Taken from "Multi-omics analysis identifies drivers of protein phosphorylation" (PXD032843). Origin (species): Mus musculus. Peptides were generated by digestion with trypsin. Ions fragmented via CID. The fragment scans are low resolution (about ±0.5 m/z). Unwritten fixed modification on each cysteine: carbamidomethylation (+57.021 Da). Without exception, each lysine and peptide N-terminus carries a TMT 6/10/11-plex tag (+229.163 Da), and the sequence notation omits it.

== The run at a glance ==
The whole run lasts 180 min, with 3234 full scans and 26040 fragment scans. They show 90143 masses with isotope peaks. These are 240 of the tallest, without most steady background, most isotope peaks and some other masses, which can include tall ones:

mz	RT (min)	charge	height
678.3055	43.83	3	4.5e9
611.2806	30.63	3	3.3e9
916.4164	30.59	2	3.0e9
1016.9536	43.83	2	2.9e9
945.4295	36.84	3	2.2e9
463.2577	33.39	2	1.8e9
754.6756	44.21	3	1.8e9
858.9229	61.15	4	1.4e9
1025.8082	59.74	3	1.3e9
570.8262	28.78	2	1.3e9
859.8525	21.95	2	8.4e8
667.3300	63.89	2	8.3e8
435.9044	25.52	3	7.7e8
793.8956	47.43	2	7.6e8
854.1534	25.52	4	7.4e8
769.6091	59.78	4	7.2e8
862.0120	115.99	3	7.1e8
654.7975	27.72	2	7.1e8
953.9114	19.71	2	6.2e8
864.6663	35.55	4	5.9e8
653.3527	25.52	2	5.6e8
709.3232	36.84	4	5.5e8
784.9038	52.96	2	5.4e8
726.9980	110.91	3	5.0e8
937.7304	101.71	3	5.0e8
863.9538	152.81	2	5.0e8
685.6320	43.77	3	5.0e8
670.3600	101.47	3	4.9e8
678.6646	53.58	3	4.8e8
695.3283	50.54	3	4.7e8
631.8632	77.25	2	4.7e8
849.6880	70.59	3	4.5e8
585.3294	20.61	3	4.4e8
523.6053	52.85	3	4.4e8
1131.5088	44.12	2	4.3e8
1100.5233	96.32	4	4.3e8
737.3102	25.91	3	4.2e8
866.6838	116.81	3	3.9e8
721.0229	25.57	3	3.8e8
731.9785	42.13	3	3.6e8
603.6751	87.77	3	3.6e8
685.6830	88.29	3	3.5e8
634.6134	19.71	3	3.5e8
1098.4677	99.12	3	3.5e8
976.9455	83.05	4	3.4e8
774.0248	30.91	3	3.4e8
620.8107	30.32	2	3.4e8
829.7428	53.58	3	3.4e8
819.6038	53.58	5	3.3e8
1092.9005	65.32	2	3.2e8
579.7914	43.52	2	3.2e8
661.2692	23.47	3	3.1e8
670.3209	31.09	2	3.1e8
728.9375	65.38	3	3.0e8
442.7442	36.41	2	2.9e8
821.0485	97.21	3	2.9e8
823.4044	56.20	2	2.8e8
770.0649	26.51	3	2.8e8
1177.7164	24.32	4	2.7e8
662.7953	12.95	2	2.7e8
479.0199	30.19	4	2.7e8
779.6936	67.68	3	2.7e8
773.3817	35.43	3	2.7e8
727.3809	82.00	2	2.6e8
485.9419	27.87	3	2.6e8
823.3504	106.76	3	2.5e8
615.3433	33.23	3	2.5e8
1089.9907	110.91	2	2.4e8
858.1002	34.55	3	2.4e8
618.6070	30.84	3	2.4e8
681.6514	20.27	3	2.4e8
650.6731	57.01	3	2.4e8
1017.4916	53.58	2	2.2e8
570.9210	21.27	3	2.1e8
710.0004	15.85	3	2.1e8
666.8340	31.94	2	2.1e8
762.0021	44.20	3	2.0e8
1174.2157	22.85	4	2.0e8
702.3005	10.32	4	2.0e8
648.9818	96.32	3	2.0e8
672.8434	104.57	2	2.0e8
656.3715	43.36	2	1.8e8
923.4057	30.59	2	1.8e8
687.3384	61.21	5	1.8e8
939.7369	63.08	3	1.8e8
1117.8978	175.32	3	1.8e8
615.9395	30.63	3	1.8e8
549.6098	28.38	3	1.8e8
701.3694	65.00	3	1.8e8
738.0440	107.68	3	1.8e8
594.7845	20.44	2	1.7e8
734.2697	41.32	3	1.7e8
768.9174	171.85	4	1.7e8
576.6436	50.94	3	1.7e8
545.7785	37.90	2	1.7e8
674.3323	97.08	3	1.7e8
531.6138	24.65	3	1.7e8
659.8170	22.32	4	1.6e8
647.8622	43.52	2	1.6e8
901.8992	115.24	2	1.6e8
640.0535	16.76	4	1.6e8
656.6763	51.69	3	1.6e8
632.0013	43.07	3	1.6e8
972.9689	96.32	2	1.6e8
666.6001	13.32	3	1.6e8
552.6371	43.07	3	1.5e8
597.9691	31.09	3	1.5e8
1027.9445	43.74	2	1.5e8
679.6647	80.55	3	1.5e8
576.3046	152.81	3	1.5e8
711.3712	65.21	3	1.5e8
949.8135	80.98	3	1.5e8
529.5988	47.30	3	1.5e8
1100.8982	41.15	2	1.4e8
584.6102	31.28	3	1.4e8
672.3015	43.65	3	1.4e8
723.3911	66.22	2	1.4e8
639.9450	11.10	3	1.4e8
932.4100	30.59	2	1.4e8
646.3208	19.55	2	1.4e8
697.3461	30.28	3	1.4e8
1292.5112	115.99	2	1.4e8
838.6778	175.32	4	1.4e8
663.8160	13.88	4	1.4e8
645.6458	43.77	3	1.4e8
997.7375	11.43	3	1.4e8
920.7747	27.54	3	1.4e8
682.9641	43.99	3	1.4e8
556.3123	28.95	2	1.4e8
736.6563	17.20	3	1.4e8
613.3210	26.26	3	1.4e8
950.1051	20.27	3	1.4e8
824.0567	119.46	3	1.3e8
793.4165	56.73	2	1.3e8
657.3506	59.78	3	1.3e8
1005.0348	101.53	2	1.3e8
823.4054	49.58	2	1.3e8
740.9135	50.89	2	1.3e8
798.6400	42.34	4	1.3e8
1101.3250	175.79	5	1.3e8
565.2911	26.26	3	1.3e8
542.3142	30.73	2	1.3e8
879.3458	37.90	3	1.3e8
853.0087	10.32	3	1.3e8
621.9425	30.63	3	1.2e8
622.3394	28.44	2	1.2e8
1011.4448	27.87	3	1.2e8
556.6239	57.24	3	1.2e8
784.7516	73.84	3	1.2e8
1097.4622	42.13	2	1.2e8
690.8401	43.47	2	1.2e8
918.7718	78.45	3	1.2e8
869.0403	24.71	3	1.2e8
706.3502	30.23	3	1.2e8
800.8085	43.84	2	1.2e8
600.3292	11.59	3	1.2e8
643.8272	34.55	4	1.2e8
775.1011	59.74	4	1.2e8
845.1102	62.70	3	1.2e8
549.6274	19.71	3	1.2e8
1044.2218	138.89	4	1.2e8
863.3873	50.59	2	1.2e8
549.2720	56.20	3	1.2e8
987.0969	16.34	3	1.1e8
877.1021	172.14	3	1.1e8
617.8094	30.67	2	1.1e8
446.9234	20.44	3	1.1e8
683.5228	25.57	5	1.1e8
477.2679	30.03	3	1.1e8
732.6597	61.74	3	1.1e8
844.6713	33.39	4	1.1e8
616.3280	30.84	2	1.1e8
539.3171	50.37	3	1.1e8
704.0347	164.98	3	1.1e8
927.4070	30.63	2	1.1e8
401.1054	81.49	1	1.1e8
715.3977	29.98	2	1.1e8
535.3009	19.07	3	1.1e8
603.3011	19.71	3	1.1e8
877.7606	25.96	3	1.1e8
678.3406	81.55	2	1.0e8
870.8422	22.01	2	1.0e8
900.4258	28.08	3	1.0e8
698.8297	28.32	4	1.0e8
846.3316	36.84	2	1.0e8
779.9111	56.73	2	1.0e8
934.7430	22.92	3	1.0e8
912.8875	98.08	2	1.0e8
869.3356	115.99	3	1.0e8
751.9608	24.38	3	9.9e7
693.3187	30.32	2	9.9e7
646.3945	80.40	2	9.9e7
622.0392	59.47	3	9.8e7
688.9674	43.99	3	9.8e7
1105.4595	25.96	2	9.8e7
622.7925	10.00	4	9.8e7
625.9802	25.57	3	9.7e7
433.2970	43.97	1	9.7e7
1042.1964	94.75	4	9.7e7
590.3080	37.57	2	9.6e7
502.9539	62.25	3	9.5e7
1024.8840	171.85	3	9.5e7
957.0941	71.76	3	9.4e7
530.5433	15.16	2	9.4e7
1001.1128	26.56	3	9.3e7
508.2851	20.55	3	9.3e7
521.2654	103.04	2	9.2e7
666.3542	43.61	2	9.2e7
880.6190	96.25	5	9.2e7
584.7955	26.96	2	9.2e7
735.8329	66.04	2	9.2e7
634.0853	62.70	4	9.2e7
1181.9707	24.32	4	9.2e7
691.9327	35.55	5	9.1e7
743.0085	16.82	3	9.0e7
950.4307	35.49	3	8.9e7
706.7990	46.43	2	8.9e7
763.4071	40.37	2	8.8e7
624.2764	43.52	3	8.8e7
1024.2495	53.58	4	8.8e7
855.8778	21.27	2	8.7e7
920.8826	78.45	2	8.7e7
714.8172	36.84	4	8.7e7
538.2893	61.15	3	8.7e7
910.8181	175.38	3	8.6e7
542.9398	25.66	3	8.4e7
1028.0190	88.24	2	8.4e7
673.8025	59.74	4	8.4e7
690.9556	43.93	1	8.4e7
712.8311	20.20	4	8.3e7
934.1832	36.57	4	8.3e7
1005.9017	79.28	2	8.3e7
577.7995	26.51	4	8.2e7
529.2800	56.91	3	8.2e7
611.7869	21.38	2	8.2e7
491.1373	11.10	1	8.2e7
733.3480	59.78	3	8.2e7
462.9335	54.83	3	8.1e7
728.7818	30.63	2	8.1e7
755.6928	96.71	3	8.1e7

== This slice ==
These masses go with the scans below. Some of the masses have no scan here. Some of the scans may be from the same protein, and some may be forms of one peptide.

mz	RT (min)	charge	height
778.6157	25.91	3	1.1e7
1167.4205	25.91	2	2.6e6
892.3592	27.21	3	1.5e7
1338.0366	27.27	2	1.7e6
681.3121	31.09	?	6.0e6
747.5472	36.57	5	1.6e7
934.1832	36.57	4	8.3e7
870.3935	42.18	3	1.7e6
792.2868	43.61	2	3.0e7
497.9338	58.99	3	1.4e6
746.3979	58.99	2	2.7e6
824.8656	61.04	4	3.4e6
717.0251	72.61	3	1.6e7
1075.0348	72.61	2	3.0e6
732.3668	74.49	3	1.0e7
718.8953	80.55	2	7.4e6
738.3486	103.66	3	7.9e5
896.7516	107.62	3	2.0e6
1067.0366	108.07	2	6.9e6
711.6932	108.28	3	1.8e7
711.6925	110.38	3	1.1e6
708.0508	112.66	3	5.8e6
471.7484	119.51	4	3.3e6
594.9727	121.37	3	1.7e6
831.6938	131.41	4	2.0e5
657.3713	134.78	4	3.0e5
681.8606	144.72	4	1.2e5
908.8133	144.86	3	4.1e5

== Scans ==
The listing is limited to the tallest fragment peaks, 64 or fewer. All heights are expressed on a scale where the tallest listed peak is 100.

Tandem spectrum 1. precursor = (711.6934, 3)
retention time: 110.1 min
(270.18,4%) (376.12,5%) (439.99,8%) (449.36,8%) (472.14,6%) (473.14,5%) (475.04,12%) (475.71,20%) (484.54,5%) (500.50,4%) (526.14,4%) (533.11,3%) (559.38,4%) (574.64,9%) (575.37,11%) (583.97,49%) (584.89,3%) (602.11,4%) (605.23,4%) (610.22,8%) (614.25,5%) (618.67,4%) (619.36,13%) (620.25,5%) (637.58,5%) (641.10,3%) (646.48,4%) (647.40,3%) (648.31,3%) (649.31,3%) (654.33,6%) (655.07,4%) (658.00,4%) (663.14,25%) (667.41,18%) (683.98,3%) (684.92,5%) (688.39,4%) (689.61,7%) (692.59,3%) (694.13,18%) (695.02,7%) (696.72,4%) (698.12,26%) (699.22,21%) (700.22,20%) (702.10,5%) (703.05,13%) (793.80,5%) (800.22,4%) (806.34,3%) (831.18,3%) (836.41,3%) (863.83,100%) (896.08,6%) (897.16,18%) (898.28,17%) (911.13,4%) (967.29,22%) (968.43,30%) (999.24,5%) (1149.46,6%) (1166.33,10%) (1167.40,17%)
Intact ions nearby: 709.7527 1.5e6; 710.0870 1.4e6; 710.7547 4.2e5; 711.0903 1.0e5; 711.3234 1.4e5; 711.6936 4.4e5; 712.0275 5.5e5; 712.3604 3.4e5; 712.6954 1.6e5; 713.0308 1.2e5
Likeliest peptide: NQPEPTAPATPMTS(ph)LLR (confidence 0.65); else NQPEPTAPATPMT(ph)SLLR (confidence 0.20)
These differ only in where the modification sits.
Interpreted peaks under the best match: 449.36 = y7++, 472.14 = b2, 574.64 = y10-H2O++, 583.97 = y10++, 618.67 = b10++, 619.36 = y11++, 667.41 = b11++, 698.12 = b4, 702.10 = y6-H3PO4, 800.22 = y6, 831.18 = y15++, 897.16 = y7, 967.29 = b7, 1166.33 = y10

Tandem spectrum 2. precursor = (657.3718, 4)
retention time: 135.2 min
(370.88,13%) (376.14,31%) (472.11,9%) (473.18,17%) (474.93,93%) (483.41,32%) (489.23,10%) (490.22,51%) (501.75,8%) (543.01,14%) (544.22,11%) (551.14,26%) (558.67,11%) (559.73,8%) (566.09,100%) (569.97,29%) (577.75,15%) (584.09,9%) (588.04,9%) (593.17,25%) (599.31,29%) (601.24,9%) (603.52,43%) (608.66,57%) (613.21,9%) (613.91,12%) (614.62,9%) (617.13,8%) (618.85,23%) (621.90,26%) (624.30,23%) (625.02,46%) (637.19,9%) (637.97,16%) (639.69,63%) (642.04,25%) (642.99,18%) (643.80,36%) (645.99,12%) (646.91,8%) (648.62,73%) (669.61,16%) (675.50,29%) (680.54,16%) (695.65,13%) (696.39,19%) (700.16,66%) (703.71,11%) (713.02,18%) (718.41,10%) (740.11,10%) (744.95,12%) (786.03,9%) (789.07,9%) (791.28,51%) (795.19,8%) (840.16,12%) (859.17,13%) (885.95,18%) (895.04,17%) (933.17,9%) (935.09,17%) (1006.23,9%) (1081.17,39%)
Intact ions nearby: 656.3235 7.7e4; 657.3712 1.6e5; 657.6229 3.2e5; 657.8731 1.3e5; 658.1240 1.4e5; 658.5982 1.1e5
Likeliest peptide: FKVDLS(ph)PYPTISHINK (confidence 0.99)
Interpreted peaks: 370.88 = y4++, 376.14 = y1, 473.18 = y2-NH3, 474.93 = b4++, 490.22 = y2, 566.09 = b6-H3PO4++ or y13-H3PO4+++, 569.97 = y8++, 603.52 = y3, 700.16 = y10++, 840.16 = y12++, 895.04 = b12-H3PO4++

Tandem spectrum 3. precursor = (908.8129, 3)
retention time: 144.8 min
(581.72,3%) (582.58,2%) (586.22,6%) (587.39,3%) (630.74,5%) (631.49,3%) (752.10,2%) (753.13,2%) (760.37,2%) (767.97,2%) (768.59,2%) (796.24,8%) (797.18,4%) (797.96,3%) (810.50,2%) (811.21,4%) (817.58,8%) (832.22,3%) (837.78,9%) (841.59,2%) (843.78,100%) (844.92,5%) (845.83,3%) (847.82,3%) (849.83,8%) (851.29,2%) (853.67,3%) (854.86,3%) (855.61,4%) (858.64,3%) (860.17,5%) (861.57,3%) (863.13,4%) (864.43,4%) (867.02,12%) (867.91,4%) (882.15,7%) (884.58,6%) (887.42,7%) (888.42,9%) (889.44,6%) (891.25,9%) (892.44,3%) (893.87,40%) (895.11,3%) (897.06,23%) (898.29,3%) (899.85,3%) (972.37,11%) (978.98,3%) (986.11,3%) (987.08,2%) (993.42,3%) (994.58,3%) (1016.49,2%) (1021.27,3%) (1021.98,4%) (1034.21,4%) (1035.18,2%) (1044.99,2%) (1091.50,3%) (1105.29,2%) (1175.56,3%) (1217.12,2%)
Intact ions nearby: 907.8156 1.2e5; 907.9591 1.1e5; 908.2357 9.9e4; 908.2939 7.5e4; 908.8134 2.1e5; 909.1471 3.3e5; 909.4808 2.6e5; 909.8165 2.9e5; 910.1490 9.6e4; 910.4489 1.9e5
Likeliest peptide: EEAPAS(ph)PLRPLYPQIS(ph)PLK (confidence 0.98)
Interpreted peaks: 817.58 = b12++, 867.02 = y13-H3PO4++, 1021.27 = b16-H3PO4++

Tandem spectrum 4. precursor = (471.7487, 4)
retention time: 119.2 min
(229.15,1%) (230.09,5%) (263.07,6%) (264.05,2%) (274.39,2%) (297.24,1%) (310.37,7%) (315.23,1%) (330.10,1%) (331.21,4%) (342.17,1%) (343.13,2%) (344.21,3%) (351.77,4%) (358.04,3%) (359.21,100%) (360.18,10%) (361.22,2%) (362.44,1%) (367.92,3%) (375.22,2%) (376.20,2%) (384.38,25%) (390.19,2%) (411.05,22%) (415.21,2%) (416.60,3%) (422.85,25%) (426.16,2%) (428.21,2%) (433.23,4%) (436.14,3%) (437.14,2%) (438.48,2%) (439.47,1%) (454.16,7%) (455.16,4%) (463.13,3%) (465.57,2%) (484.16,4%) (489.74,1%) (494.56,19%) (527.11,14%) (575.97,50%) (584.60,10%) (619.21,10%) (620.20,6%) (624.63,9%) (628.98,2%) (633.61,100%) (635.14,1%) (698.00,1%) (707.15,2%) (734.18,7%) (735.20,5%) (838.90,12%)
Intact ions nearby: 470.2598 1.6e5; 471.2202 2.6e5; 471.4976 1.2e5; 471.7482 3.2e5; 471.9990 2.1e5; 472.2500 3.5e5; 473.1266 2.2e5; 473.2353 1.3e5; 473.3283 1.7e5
Likeliest peptide: ELFDYS(ph)PPLHK (confidence 0.80); else ELFDY(ph)SPPLHK (confidence 0.15)
These differ only in where the modification sits.
Interpreted peaks under the best match: 331.21 = a1, 359.21 = b1, 360.18 = b1 isotope, 384.38 = y7+++, 411.05 = y5++, 422.85 = y8+++, 454.16 = b2-H2O, 494.56 = y6++, 527.11 = y7-H3PO4++, 575.97 = y7++, 584.60 = y8-H3PO4++, 619.21 = b3, 624.63 = y8-NH3++ or y8-H2O++, 633.61 = y8++, 734.18 = b4

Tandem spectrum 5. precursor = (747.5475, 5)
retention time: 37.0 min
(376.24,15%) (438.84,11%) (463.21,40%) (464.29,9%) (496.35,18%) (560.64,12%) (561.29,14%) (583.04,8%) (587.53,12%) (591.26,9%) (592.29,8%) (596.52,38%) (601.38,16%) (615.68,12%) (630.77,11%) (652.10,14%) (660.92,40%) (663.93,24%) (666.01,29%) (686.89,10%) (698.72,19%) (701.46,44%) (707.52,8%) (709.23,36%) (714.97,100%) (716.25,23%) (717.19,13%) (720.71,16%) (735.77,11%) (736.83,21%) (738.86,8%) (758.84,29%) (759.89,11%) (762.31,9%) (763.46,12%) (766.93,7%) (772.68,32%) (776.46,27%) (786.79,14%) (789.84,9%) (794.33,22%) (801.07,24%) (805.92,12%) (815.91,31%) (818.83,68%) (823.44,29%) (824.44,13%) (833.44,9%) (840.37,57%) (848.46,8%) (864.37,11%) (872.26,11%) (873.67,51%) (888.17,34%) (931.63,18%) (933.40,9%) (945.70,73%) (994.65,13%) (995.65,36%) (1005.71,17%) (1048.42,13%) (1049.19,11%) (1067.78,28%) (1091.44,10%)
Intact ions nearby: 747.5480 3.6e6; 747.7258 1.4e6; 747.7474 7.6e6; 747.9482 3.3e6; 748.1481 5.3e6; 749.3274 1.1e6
Likeliest peptide: KVEEEQEADEEDVS(ph)EEEAEDREGASK (confidence 0.99)
Interpreted peaks: 376.24 = y1, 463.21 = y2, 464.29 = y2 isotope, 587.53 = b1, 591.26 = y4, 596.52 = y9++, 601.38 = b6++, 660.92 = y10++, 666.01 = b7++, 701.46 = b8++, 707.52 = y17-H3PO4+++, 823.44 = b10++, 873.67 = y13++, 888.17 = b11++ or y21+++, 931.63 = y15-H3PO4++, 945.70 = b12++

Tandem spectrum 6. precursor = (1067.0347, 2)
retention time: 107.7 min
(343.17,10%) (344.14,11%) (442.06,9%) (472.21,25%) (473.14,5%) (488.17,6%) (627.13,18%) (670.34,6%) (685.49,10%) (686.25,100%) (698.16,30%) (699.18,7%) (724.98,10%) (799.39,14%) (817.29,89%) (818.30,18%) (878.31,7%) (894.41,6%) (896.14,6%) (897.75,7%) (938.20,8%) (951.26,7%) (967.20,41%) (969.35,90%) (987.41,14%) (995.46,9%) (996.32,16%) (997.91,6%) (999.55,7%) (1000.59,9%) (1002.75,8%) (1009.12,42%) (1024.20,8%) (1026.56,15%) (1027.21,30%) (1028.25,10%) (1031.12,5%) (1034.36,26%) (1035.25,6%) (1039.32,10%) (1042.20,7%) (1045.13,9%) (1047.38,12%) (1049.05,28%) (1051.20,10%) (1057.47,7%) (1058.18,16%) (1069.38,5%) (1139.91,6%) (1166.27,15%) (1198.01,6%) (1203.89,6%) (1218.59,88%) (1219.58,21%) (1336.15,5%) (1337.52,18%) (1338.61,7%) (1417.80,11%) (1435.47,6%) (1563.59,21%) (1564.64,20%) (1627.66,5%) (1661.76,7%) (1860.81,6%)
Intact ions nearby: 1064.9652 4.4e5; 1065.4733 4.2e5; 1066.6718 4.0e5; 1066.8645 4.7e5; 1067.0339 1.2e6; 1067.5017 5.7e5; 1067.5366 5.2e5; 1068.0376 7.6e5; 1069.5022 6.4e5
Likeliest peptide: NQPEPTAPAT(ph)PMTSLLR (confidence 0.95)
Interpreted peaks: 344.14 = b1, 472.21 = b2, 473.14 = b2 isotope, 488.17 = y4, 670.34 = a4, 698.16 = b4, 699.18 = b4 isotope, 799.39 = y7-H2O, 817.29 = y7, 818.30 = y7 isotope, 878.31 = b6-H2O, 896.14 = b6, 967.20 = b7, 1047.38 = b8-NH3, 1051.20 = y9-H2O, 1058.18 = precursor-H2O++, 1069.38 = y9, 1166.27 = y10, 1218.59 = b10-H3PO4, 1219.58 = b10-H3PO4 isotope, 1337.52 = y13-H3PO4, 1435.47 = y13, 1563.59 = y15-H3PO4, 1627.66 = b13-H2O, 1661.76 = y15, 1860.81 = b16-H3PO4

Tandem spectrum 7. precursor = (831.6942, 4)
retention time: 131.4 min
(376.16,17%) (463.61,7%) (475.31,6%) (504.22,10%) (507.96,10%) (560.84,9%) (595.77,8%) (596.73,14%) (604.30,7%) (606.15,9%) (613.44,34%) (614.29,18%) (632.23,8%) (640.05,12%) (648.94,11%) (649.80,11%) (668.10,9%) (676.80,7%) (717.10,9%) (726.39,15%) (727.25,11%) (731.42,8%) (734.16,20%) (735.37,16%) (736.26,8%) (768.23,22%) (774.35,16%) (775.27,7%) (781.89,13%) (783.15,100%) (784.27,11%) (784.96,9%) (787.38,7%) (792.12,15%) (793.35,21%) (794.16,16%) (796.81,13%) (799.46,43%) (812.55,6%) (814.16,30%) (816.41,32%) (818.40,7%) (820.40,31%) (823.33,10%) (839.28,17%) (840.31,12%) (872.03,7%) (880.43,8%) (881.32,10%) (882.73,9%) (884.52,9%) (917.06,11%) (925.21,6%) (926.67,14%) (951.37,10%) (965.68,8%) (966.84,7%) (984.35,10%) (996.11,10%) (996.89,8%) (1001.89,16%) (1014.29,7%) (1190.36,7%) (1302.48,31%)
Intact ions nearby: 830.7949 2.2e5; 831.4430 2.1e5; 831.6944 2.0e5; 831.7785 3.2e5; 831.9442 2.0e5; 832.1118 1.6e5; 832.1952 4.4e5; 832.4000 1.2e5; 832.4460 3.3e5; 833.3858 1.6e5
Likeliest peptide: ATPVQLPS(ph)PPCTSSPVVAPNPSVQQVK (confidence 0.40); else ATPVQLPSPPCTS(ph)SPVVAPNPSVQQVK (confidence 0.20); else ATPVQLPSPPCTSS(ph)PVVAPNPSVQQVK (confidence 0.15); else ATPVQLPSPPCT(ph)SSPVVAPNPSVQQVK (confidence 0.10)
These differ only in where the modification sits.
Interpreted peaks under the best match: 376.16 = y1, 475.31 = y2, 507.96 = y7++, 613.44 = y9++, 648.94 = y10++, 726.39 = b5, 731.42 = y4, 774.35 = b13-H3PO4++, 787.38 = y13-H2O++, 796.81 = y13++, 812.55 = y5-H2O, 814.16 = b13-H2O++, 818.40 = b14-H3PO4++, 823.33 = b13++, 839.28 = b6, 965.68 = b17-H3PO4++

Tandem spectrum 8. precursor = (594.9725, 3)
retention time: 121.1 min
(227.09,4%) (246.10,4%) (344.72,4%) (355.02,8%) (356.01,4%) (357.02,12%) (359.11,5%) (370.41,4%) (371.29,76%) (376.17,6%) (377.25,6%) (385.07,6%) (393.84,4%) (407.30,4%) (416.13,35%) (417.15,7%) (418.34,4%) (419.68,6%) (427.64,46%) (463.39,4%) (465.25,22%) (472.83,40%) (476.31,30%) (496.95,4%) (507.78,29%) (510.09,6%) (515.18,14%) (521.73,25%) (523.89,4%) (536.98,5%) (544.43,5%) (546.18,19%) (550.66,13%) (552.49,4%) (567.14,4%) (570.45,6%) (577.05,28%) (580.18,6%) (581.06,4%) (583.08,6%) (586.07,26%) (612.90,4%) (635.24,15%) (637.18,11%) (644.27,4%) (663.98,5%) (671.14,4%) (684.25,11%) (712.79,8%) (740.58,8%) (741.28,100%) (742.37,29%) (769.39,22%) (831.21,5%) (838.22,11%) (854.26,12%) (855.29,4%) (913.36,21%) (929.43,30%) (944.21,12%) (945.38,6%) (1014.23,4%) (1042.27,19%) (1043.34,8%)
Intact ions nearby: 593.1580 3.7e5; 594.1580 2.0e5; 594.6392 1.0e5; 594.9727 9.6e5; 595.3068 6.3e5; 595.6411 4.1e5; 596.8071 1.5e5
Likeliest peptide: SAS(ph)TLCLPEVGLAR (confidence 0.50); else S(ph)ASTLCLPEVGLAR (confidence 0.30); else SAST(ph)LCLPEVGLAR (confidence 0.15)
These differ only in where the modification sits.
Interpreted peaks under the best match: 246.10 = y2, 359.11 = y3, 371.29 = y7++, 416.13 = y4, 417.15 = y4 isotope, 427.64 = y8++, 465.25 = b6++, 472.83 = b7-H3PO4++, 507.78 = y9++, 515.18 = y5, 521.73 = b7++, 586.07 = b9-H3PO4++, 635.24 = b10-H3PO4++ or b9++, 644.27 = y6, 671.14 = b5-H3PO4, 684.25 = b10++, 712.79 = b11++, 741.28 = y7, 742.37 = y7 isotope, 769.39 = b12++ or b5, 831.21 = b6-H3PO4, 854.26 = y8, 855.29 = y8 isotope, 929.43 = b6, 1042.27 = b7, 1043.34 = b7 isotope

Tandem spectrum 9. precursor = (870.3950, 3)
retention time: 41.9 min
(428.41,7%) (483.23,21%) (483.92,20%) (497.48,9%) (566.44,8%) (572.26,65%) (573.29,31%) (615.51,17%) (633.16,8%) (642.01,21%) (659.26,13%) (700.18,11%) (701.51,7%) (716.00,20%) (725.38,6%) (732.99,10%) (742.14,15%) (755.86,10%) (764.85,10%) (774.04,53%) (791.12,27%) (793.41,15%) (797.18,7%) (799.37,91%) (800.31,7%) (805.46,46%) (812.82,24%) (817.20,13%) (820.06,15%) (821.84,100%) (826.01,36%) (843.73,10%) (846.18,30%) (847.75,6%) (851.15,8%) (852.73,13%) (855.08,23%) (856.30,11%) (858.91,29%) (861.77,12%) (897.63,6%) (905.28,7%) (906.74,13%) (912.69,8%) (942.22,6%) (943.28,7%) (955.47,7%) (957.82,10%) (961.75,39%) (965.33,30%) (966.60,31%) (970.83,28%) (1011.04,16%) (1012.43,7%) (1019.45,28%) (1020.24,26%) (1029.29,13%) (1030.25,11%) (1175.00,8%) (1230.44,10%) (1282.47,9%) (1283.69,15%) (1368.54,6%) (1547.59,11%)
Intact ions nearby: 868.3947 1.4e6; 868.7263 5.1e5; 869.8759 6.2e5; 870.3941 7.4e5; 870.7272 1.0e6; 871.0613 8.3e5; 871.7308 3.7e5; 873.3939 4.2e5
Likeliest peptide: EHYPVSSPSS(ph)PS(ph)PPAQPGGVSR (confidence 0.75); else EHYPVSSPS(ph)SPS(ph)PPAQPGGVSR (confidence 0.15); else EHYPVSS(ph)PSSPS(ph)PPAQPGGVSR (confidence 0.05)
These differ only in where the modification sits.
Interpreted peaks under the best match: 428.41 = b5++, 483.23 = y10++, 572.26 = y6, 573.29 = y6 isotope, 615.51 = y12++, 642.01 = b10-H3PO4++, 659.26 = b3, 700.18 = y7, 742.14 = y14++, 774.04 = b12-H3PO4++, 791.12 = y15++, 906.74 = b15-H3PO4++, 942.22 = b6, 955.47 = b15++, 965.33 = y10, 1019.45 = b16++, 1029.29 = b7, 1175.00 = b20++, 1282.47 = b10-H3PO4

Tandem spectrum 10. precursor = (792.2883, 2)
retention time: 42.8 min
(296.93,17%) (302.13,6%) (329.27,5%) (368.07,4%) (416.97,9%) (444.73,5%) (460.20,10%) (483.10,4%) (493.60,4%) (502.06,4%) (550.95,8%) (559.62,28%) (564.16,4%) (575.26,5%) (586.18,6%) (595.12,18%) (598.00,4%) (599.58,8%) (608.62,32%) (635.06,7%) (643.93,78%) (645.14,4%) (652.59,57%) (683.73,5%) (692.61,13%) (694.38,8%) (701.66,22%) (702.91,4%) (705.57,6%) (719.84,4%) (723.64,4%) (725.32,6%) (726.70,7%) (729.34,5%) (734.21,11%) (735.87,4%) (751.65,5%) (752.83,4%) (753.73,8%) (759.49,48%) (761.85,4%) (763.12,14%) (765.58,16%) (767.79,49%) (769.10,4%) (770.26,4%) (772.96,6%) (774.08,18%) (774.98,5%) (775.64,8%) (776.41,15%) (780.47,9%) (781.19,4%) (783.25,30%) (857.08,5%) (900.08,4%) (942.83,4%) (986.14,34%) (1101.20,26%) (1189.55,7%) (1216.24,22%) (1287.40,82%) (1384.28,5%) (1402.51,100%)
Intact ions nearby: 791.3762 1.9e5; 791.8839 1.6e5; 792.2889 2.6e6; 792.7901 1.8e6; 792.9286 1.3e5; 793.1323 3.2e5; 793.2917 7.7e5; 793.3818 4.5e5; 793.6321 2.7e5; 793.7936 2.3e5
Likeliest peptide: VMDS(ph)DEDDADY (confidence 0.99)
Interpreted peaks: 296.93 = y2, 329.27 = b1, 368.07 = y3, 460.20 = b2, 483.10 = y4, 575.26 = b3, 598.00 = y5, 643.93 = b4-H3PO4, 783.25 = precursor-H2O++, 857.08 = b5, 986.14 = b6, 1101.20 = b7, 1216.24 = b8, 1287.40 = b9, 1384.28 = b10-H2O, 1402.51 = b10

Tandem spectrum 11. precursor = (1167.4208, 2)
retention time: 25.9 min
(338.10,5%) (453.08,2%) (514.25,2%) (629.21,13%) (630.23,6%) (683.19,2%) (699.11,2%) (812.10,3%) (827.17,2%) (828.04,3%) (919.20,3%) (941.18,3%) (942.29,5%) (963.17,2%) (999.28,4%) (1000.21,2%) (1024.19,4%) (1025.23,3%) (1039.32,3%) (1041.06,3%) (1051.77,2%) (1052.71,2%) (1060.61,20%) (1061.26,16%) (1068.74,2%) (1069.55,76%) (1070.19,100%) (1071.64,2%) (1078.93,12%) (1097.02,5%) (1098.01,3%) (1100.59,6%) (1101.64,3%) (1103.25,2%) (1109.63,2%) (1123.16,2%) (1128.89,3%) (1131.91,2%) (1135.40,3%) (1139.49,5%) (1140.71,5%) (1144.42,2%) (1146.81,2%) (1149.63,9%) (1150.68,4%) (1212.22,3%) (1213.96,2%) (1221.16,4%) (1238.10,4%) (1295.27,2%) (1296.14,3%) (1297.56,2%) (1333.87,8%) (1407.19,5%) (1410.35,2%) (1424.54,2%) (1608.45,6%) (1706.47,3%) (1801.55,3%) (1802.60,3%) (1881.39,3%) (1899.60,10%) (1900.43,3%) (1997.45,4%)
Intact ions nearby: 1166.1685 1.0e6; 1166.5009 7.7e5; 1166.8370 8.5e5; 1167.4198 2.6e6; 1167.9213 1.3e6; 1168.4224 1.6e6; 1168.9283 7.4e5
Likeliest peptide: FHDS(ph)EGDDT(ph)EETEDYR (confidence 0.90)
Interpreted peaks: 338.10 = y2, 453.08 = y3, 514.25 = b2, 629.21 = b3, 630.23 = b3 isotope, 683.19 = y5, 812.10 = y6, 827.17 = b5-H3PO4, 941.18 = y7, 999.28 = b7-H3PO4, 1000.21 = b7-H3PO4 isotope, 1024.19 = y8-H3PO4, 1025.23 = y8-H3PO4 isotope, 1069.55 = a7, 1139.49 = y9-H3PO4, 1212.22 = b8, 1295.27 = b9-H3PO4, 1424.54 = b10-H3PO4, 1881.39 = b13

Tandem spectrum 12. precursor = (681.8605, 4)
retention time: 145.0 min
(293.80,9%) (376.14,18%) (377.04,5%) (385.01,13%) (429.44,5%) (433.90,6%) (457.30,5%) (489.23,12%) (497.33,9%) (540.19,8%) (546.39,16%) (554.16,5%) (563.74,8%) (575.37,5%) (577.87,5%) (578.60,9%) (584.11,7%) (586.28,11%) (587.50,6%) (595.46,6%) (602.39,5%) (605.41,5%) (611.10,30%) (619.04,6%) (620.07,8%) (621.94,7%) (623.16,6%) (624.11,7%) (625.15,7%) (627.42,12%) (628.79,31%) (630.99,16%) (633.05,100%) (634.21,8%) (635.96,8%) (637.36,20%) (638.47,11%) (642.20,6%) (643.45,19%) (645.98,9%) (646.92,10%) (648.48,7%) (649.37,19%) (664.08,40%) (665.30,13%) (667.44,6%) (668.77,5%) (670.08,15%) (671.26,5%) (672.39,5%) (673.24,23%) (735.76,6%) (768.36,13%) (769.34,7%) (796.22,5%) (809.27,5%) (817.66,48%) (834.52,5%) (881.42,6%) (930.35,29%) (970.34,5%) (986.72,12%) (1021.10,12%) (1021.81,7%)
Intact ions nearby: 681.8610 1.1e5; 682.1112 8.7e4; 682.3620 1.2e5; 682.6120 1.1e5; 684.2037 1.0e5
Likeliest peptide: EEAPAS(ph)PLRPLYPQIS(ph)PLK (confidence 0.95)
Interpreted peaks: 293.80 = y3++, 376.14 = y1, 377.04 = y1 isotope, 489.23 = y2, 546.39 = y7++, 586.28 = y3, 611.10 = y13+++, 630.99 = b9++, 735.76 = b11++, 768.36 = y5-H3PO4 or b12-H3PO4++, 796.22 = b6-H3PO4, 817.66 = b12++, 930.35 = b14++, 986.72 = b15++, 1021.10 = b16-H3PO4++

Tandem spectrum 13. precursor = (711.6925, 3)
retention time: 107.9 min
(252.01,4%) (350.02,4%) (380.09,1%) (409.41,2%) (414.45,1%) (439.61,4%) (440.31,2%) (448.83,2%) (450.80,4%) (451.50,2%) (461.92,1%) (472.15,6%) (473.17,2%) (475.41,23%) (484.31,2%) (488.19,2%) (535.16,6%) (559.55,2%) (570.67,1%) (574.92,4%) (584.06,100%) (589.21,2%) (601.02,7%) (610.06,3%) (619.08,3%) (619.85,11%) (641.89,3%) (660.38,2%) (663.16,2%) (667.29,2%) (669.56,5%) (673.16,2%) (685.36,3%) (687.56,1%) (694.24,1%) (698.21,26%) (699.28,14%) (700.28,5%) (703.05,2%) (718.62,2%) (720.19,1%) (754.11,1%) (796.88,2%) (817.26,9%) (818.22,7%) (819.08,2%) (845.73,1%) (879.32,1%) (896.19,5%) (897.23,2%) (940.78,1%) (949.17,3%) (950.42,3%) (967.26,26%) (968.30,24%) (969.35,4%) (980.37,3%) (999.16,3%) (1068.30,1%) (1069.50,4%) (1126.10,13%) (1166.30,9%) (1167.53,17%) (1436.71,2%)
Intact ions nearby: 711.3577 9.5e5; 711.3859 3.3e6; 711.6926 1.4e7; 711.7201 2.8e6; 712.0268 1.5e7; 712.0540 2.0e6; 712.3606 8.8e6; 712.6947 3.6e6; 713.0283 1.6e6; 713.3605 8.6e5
Same neutral mass as scan 6, at another charge and at about the same time. The peaks in common include scan 6's b2, b4, b6, b7, y7, y9 and y10.
Likeliest peptide: NQPEPTAPAT(ph)PMTSLLR (confidence 0.99)
Interpreted peaks: 450.80 = y8-H3PO4++, 472.15 = b2, 473.17 = b2 isotope, 584.06 = y10++, 619.08 = y11++, 698.21 = b4, 699.28 = b4 isotope, 817.26 = y7, 896.19 = b6, 897.23 = b6 isotope, 949.17 = b7-H2O, 950.42 = b7-NH3, 967.26 = b7, 1069.50 = y9, 1166.30 = y10

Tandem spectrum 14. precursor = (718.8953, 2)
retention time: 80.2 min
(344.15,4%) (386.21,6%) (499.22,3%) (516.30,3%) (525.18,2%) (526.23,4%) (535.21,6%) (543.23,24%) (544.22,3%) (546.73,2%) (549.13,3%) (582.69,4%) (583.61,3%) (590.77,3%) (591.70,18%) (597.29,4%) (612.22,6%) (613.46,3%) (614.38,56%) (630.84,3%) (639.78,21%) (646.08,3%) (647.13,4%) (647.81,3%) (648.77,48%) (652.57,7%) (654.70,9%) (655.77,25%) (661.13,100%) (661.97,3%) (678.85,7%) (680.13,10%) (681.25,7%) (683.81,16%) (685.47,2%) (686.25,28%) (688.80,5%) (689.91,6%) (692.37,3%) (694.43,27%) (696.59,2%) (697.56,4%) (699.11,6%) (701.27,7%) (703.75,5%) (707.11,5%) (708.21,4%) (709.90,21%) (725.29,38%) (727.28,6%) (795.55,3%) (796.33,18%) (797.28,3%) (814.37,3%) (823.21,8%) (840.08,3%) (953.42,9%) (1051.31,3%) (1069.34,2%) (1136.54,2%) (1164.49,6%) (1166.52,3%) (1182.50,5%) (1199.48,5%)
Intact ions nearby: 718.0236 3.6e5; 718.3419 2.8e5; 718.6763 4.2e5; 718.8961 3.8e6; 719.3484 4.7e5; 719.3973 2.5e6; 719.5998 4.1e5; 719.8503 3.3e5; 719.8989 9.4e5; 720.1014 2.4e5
Likeliest peptide: RIDISPS(ph)ALR (confidence 0.60); else RIDIS(ph)PSALR (confidence 0.35)
These differ only in where the modification sits.
Interpreted peaks under the best match: 386.21 = b1, 499.22 = b2, 525.18 = y5-H3PO4, 597.29 = b3-NH3, 612.22 = y6-H3PO4, 614.38 = b3, 709.90 = precursor-H2O++, 725.29 = y7-H3PO4, 727.28 = b4, 796.33 = b5-H2O, 814.37 = b5, 823.21 = y7, 953.42 = y9-H3PO4, 1164.49 = b9-H3PO4

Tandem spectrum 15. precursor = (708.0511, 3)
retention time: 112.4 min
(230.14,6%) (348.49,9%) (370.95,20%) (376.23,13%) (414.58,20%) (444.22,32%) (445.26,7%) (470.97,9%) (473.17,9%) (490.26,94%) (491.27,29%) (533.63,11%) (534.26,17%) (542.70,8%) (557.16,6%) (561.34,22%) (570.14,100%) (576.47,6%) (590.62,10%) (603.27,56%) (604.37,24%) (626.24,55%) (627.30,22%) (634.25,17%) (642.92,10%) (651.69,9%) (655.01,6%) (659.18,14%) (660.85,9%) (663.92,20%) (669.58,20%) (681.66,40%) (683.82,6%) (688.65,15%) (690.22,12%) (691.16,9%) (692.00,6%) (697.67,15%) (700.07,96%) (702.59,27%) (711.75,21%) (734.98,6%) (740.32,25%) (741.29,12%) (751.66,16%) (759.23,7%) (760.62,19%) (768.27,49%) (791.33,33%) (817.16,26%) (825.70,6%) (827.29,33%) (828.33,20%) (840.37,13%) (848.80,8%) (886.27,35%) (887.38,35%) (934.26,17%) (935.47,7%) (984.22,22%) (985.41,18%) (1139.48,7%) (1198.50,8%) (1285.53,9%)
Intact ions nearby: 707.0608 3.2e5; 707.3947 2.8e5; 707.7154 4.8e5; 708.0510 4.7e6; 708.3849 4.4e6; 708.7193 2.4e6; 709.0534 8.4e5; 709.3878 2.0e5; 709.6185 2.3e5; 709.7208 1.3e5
Relative to scan 2, the neutral mass is about 504.33 Da lighter. Recurring here: scan 2's y1, y2, y3, y4++, y8++, y10++ and y12++.
Likeliest peptide: VDLS(ph)PYPTISHINK (confidence 0.99)
Interpreted peaks: 370.95 = y4++, 376.23 = y1, 444.22 = b2, 445.26 = b2 isotope, 470.97 = y6++, 473.17 = y2-NH3, 490.26 = y2, 491.27 = y2 isotope, 542.70 = b8-H3PO4++, 557.16 = b3, 570.14 = y8++, 603.27 = y3, 604.37 = y3 isotope, 626.24 = b4-H3PO4, 627.30 = b4-H3PO4 isotope, 642.92 = b10-H3PO4++ or y9-NH3++, 651.69 = y9++, 700.07 = y10++, 711.75 = b11-H3PO4++, 740.32 = y4, 741.29 = y4 isotope, 760.62 = b11++, 768.27 = b12-H3PO4++, 817.16 = b12++, 827.29 = y5, 828.33 = y5 isotope, 840.37 = y12++, 848.80 = y13-H3PO4++, 886.27 = b6-H3PO4, 984.22 = b6, 985.41 = b6 isotope

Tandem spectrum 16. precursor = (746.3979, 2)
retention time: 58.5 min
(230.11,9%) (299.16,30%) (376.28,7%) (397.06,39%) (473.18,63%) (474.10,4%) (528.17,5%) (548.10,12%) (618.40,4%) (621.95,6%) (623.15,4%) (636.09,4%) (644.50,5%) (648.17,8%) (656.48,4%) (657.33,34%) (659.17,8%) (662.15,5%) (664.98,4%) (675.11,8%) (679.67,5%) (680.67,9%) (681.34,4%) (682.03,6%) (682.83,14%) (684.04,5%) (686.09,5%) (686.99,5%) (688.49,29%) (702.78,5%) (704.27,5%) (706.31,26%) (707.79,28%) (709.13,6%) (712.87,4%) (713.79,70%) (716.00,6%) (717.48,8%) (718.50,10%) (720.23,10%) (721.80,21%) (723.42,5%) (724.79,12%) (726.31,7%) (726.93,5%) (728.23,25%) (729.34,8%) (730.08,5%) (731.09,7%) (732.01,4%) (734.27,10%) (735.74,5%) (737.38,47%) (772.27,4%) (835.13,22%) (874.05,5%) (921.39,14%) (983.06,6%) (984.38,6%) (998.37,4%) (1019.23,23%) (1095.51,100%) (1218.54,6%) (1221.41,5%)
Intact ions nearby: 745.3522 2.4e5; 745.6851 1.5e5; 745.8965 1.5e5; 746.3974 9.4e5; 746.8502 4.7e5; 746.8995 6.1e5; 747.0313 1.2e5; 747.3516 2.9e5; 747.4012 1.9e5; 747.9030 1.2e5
Likeliest peptide: S(ph)PPEDAIPK (confidence 0.99)
Interpreted peaks: 376.28 = y1, 397.06 = b1, 473.18 = y2, 474.10 = y2 isotope, 548.10 = y8++, 657.33 = y4, 720.23 = b4, 737.38 = precursor-H2O++, 835.13 = b5, 921.39 = b7-H3PO4, 998.37 = y7, 1019.23 = b7, 1095.51 = y8

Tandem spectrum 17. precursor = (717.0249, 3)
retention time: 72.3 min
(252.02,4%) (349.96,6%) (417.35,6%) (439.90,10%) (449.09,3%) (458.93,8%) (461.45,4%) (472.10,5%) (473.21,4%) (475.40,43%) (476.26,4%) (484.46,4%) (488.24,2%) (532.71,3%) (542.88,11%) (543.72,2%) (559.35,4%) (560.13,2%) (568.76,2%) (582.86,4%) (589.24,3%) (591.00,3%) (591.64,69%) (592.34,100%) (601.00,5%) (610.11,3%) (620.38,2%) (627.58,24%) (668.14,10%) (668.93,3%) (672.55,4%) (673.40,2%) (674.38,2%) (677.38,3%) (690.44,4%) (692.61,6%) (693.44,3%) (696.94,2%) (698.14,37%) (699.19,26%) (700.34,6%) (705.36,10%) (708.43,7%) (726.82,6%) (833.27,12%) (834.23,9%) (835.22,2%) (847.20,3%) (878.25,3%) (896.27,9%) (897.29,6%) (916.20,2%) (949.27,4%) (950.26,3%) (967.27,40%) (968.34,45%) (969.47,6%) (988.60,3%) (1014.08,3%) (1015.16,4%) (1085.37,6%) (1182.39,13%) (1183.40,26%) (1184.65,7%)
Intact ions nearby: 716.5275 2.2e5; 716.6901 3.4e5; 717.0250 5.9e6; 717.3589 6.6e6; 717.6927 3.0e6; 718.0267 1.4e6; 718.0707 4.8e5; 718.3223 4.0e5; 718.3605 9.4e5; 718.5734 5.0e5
Compared with scan 13, this peptide measures about 16.00 Da heavier. Shared peaks include scan 13's b2, b6 and b7. Moved by the same mass, divided by the ion's charge: scan 13's y7 to 833.27, y9 to 1085.37, y10 to 1182.39, y10++ to 591.64.
Likeliest peptide: NQPEPTAPAT(ph)PM(ox)TSLLR (confidence 0.99)
Interpreted peaks: 472.10 = b2, 488.24 = y4, 532.71 = b8++, 542.88 = y10-H3PO4++ or y9++, 589.24 = y5, 591.64 = y10++, 627.58 = y11++, 698.14 = b4 or b11-H2O++, 833.27 = y7, 878.25 = b6-H2O, 896.27 = b6, 897.29 = b6 isotope, 967.27 = b7, 1085.37 = y9, 1182.39 = y10

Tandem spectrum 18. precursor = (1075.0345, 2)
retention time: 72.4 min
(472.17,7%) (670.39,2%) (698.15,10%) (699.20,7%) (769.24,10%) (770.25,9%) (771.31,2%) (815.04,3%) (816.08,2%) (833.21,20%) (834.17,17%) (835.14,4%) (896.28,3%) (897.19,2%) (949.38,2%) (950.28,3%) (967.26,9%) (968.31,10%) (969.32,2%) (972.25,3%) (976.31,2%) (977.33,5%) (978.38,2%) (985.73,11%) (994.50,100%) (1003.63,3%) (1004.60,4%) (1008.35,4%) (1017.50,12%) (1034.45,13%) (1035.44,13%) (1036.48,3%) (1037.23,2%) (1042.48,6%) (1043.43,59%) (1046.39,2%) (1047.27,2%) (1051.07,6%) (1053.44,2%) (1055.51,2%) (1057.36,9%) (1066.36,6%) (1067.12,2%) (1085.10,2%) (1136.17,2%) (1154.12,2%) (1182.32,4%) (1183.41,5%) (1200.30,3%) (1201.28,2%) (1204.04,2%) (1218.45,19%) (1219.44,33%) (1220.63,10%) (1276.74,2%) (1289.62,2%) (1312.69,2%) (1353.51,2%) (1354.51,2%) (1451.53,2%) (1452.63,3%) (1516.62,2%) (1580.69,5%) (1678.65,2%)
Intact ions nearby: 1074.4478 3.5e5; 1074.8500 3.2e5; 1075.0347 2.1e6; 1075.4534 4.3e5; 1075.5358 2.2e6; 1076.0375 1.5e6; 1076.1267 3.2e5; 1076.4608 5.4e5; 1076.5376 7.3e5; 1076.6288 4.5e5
The same neutral mass as scan 17, in a different charge state and at about the same time. Shared peaks include that scan's b2, b6, b7, y7 and y10.
Likeliest peptide: NQPEPTAPAT(ph)PM(ox)TSLLR (confidence 0.85); else NQPEPTAPATPM(ox)TS(ph)LLR (confidence 0.10)
These differ only in where the modification sits.
Interpreted peaks under the best match: 472.17 = b2, 698.15 = b4, 833.21 = y7, 896.28 = b6, 897.19 = b6 isotope, 950.28 = b7-NH3, 967.26 = b7, 1182.32 = y10, 1218.45 = b10-H3PO4, 1353.51 = y13-H3PO4, 1354.51 = y12, 1580.69 = y14

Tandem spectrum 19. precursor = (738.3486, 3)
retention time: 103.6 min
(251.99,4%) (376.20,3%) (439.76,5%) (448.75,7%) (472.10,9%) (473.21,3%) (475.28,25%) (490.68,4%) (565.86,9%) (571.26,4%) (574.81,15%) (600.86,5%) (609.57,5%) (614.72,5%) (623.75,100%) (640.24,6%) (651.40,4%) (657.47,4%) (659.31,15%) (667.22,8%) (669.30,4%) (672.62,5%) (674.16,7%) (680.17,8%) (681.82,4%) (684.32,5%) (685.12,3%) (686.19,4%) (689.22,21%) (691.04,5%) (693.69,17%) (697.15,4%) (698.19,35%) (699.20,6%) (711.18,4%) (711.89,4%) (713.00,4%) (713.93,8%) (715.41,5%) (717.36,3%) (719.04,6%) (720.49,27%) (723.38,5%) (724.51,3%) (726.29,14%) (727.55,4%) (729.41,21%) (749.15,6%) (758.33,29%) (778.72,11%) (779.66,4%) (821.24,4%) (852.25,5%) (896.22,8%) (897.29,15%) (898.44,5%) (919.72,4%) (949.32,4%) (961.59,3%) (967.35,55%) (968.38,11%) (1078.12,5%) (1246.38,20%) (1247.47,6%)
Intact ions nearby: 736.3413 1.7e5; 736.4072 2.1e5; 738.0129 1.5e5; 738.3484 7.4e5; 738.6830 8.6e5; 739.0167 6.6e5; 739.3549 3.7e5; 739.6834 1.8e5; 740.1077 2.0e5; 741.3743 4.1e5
Against scan 13, the neutral mass is about 79.97 Da heavier. Recurring here: that scan's b2, b4 and b7. Moved by the same mass, divided by the ion's charge: scan 13's y7 to 897.29, y10 to 1246.38, y10++ to 623.75, y11++ to 659.31.
Likeliest peptide: NQPEPTAPAT(ph)PMTS(ph)LLR (confidence 0.65); else NQPEPTAPAT(ph)PMT(ph)SLLR (confidence 0.30)
These differ only in where the modification sits.
Interpreted peaks under the best match: 472.10 = b2, 473.21 = b2 isotope, 490.68 = y8-H3PO4++, 571.26 = y5-H3PO4, 574.81 = y10-H3PO4++, 623.75 = y10++, 659.31 = y11++, 669.30 = y5, 680.17 = b4-H2O, 698.19 = b4, 699.20 = b4 isotope, 758.33 = y13++, 897.29 = y7, 898.44 = y7 isotope, 949.32 = b7-H2O, 967.35 = b7, 968.38 = b7 isotope, 1246.38 = y10, 1247.47 = y10 isotope

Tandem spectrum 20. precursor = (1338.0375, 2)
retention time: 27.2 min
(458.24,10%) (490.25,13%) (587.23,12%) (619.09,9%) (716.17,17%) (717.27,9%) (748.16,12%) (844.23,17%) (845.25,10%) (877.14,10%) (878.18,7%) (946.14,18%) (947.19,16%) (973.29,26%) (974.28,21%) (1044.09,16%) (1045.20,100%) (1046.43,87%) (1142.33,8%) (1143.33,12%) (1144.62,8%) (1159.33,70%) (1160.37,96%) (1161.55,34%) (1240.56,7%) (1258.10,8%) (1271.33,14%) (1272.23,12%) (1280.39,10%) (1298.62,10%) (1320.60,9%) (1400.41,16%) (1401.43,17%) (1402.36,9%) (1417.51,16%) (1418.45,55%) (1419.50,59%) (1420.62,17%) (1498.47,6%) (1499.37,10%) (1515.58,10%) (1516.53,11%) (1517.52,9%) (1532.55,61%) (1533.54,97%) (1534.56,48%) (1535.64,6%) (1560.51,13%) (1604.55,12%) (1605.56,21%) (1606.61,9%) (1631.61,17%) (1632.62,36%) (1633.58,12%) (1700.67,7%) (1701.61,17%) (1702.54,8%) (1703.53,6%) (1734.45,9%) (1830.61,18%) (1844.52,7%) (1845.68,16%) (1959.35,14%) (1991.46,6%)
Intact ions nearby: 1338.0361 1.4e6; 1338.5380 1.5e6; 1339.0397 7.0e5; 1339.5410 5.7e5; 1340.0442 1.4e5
Likeliest peptide: VEEEQEADEEDVS(ph)EEEAEDR (confidence 0.99)
Interpreted peaks: 458.24 = b2, 490.25 = y4, 587.23 = b3, 619.09 = y5, 716.17 = b4, 717.27 = b4 isotope, 748.16 = y6, 844.23 = b5, 845.25 = b5 isotope, 877.14 = y7, 878.18 = y7 isotope, 946.14 = y8-H3PO4, 973.29 = b6, 1044.09 = y8, 1045.20 = y9-H3PO4 or y17++, 1142.33 = b8-NH3, 1143.33 = y9, 1159.33 = b8, 1160.37 = y10-H3PO4, 1161.55 = y10-H3PO4 isotope, 1258.10 = y10, 1271.33 = b9-NH3, 1272.23 = b9-NH3 isotope, 1400.41 = b10-NH3, 1401.43 = b10-NH3 isotope, 1417.51 = b10, 1418.45 = y12-H3PO4, 1419.50 = y12-H3PO4 isotope, 1498.47 = y12-H2O, 1499.37 = y12-NH3, 1515.58 = b11-NH3, 1516.53 = y12, 1517.52 = y12 isotope, 1532.55 = b11, 1533.54 = y13-H3PO4, 1534.56 = y13-H3PO4 isotope, 1604.55 = y14-H3PO4, 1631.61 = b12, 1700.67 = b13-H3PO4, 1959.35 = y16

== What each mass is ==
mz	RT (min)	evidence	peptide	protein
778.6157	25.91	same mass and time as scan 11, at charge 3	FHDS(ph)EGDDT(ph)EETEDYR	Bclaf1
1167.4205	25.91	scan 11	FHDS(ph)EGDDT(ph)EETEDYR	Bclaf1
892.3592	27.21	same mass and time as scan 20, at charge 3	VEEEQEADEEDVS(ph)EEEAEDR	Tmx1
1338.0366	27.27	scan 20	VEEEQEADEEDVS(ph)EEEAEDR	Tmx1
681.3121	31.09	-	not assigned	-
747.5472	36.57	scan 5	KVEEEQEADEEDVS(ph)EEEAEDREGASK	Tmx1
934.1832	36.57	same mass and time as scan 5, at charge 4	KVEEEQEADEEDVS(ph)EEEAEDREGASK	Tmx1
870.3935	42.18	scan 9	EHYPVSSPSS(ph)PS(ph)PPAQPGGVSR (site uncertain)	Ankrd17
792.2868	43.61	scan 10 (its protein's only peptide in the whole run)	VMDS(ph)DEDDADY	Pdcd5 (rests on one peptide)
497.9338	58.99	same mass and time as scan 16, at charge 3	S(ph)PPEDAIPK	Rcc1
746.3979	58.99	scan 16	S(ph)PPEDAIPK	Rcc1
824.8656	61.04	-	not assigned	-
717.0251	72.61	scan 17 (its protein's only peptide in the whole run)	NQPEPTAPAT(ph)PM(ox)TSLLR	Slc6a13 (rests on one peptide)
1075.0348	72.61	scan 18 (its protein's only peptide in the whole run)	NQPEPTAPAT(ph)PM(ox)TSLLR (site uncertain)	Slc6a13 (rests on one peptide)
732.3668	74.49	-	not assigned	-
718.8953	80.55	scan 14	RIDISPS(ph)ALR (site uncertain)	Bclaf1
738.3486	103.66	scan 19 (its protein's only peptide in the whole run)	NQPEPTAPAT(ph)PMTS(ph)LLR (site uncertain)	Slc6a13 (rests on one peptide)
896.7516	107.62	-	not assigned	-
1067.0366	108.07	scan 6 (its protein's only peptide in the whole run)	NQPEPTAPAT(ph)PMTSLLR	Slc6a13 (rests on one peptide)
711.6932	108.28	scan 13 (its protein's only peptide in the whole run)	NQPEPTAPAT(ph)PMTSLLR	Slc6a13 (rests on one peptide)
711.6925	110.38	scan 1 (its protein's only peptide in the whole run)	NQPEPTAPATPMTS(ph)LLR (site uncertain)	Slc6a13 (rests on one peptide)
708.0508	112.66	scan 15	VDLS(ph)PYPTISHINK	Gstz1
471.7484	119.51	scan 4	ELFDYS(ph)PPLHK (site uncertain)	Bclaf1
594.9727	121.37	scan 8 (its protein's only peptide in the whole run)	SAS(ph)TLCLPEVGLAR (site uncertain)	Rhpn2 (rests on one peptide)
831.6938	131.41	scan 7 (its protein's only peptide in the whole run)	ATPVQLPS(ph)PPCTSSPVVAPNPSVQQVK (site uncertain)	Ncoa6 (rests on one peptide)
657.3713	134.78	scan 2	FKVDLS(ph)PYPTISHINK	Gstz1
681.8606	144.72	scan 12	EEAPAS(ph)PLRPLYPQIS(ph)PLK	Foxk1
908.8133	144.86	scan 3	EEAPAS(ph)PLRPLYPQIS(ph)PLK	Foxk1

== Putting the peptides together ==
- Scans 2 and 15: 2 peptides of Maleylacetoacetate isomerase (Gstz1, Q9WVL0). These scans cover residues 176-191 of its 216 residues.
- Scans 4, 11 and 14: 3 peptides of Bcl-2-associated transcription factor 1 (Bclaf1, Q8K019). These scans cover residues 392-407, 505-515 and 652-661 of its 919 residues.
- Scans 5 and 20: 2 peptides of Thioredoxin-related transmembrane protein 1 (Tmx1, Q8VBT0). These scans cover residues 232-257 of its 278 residues.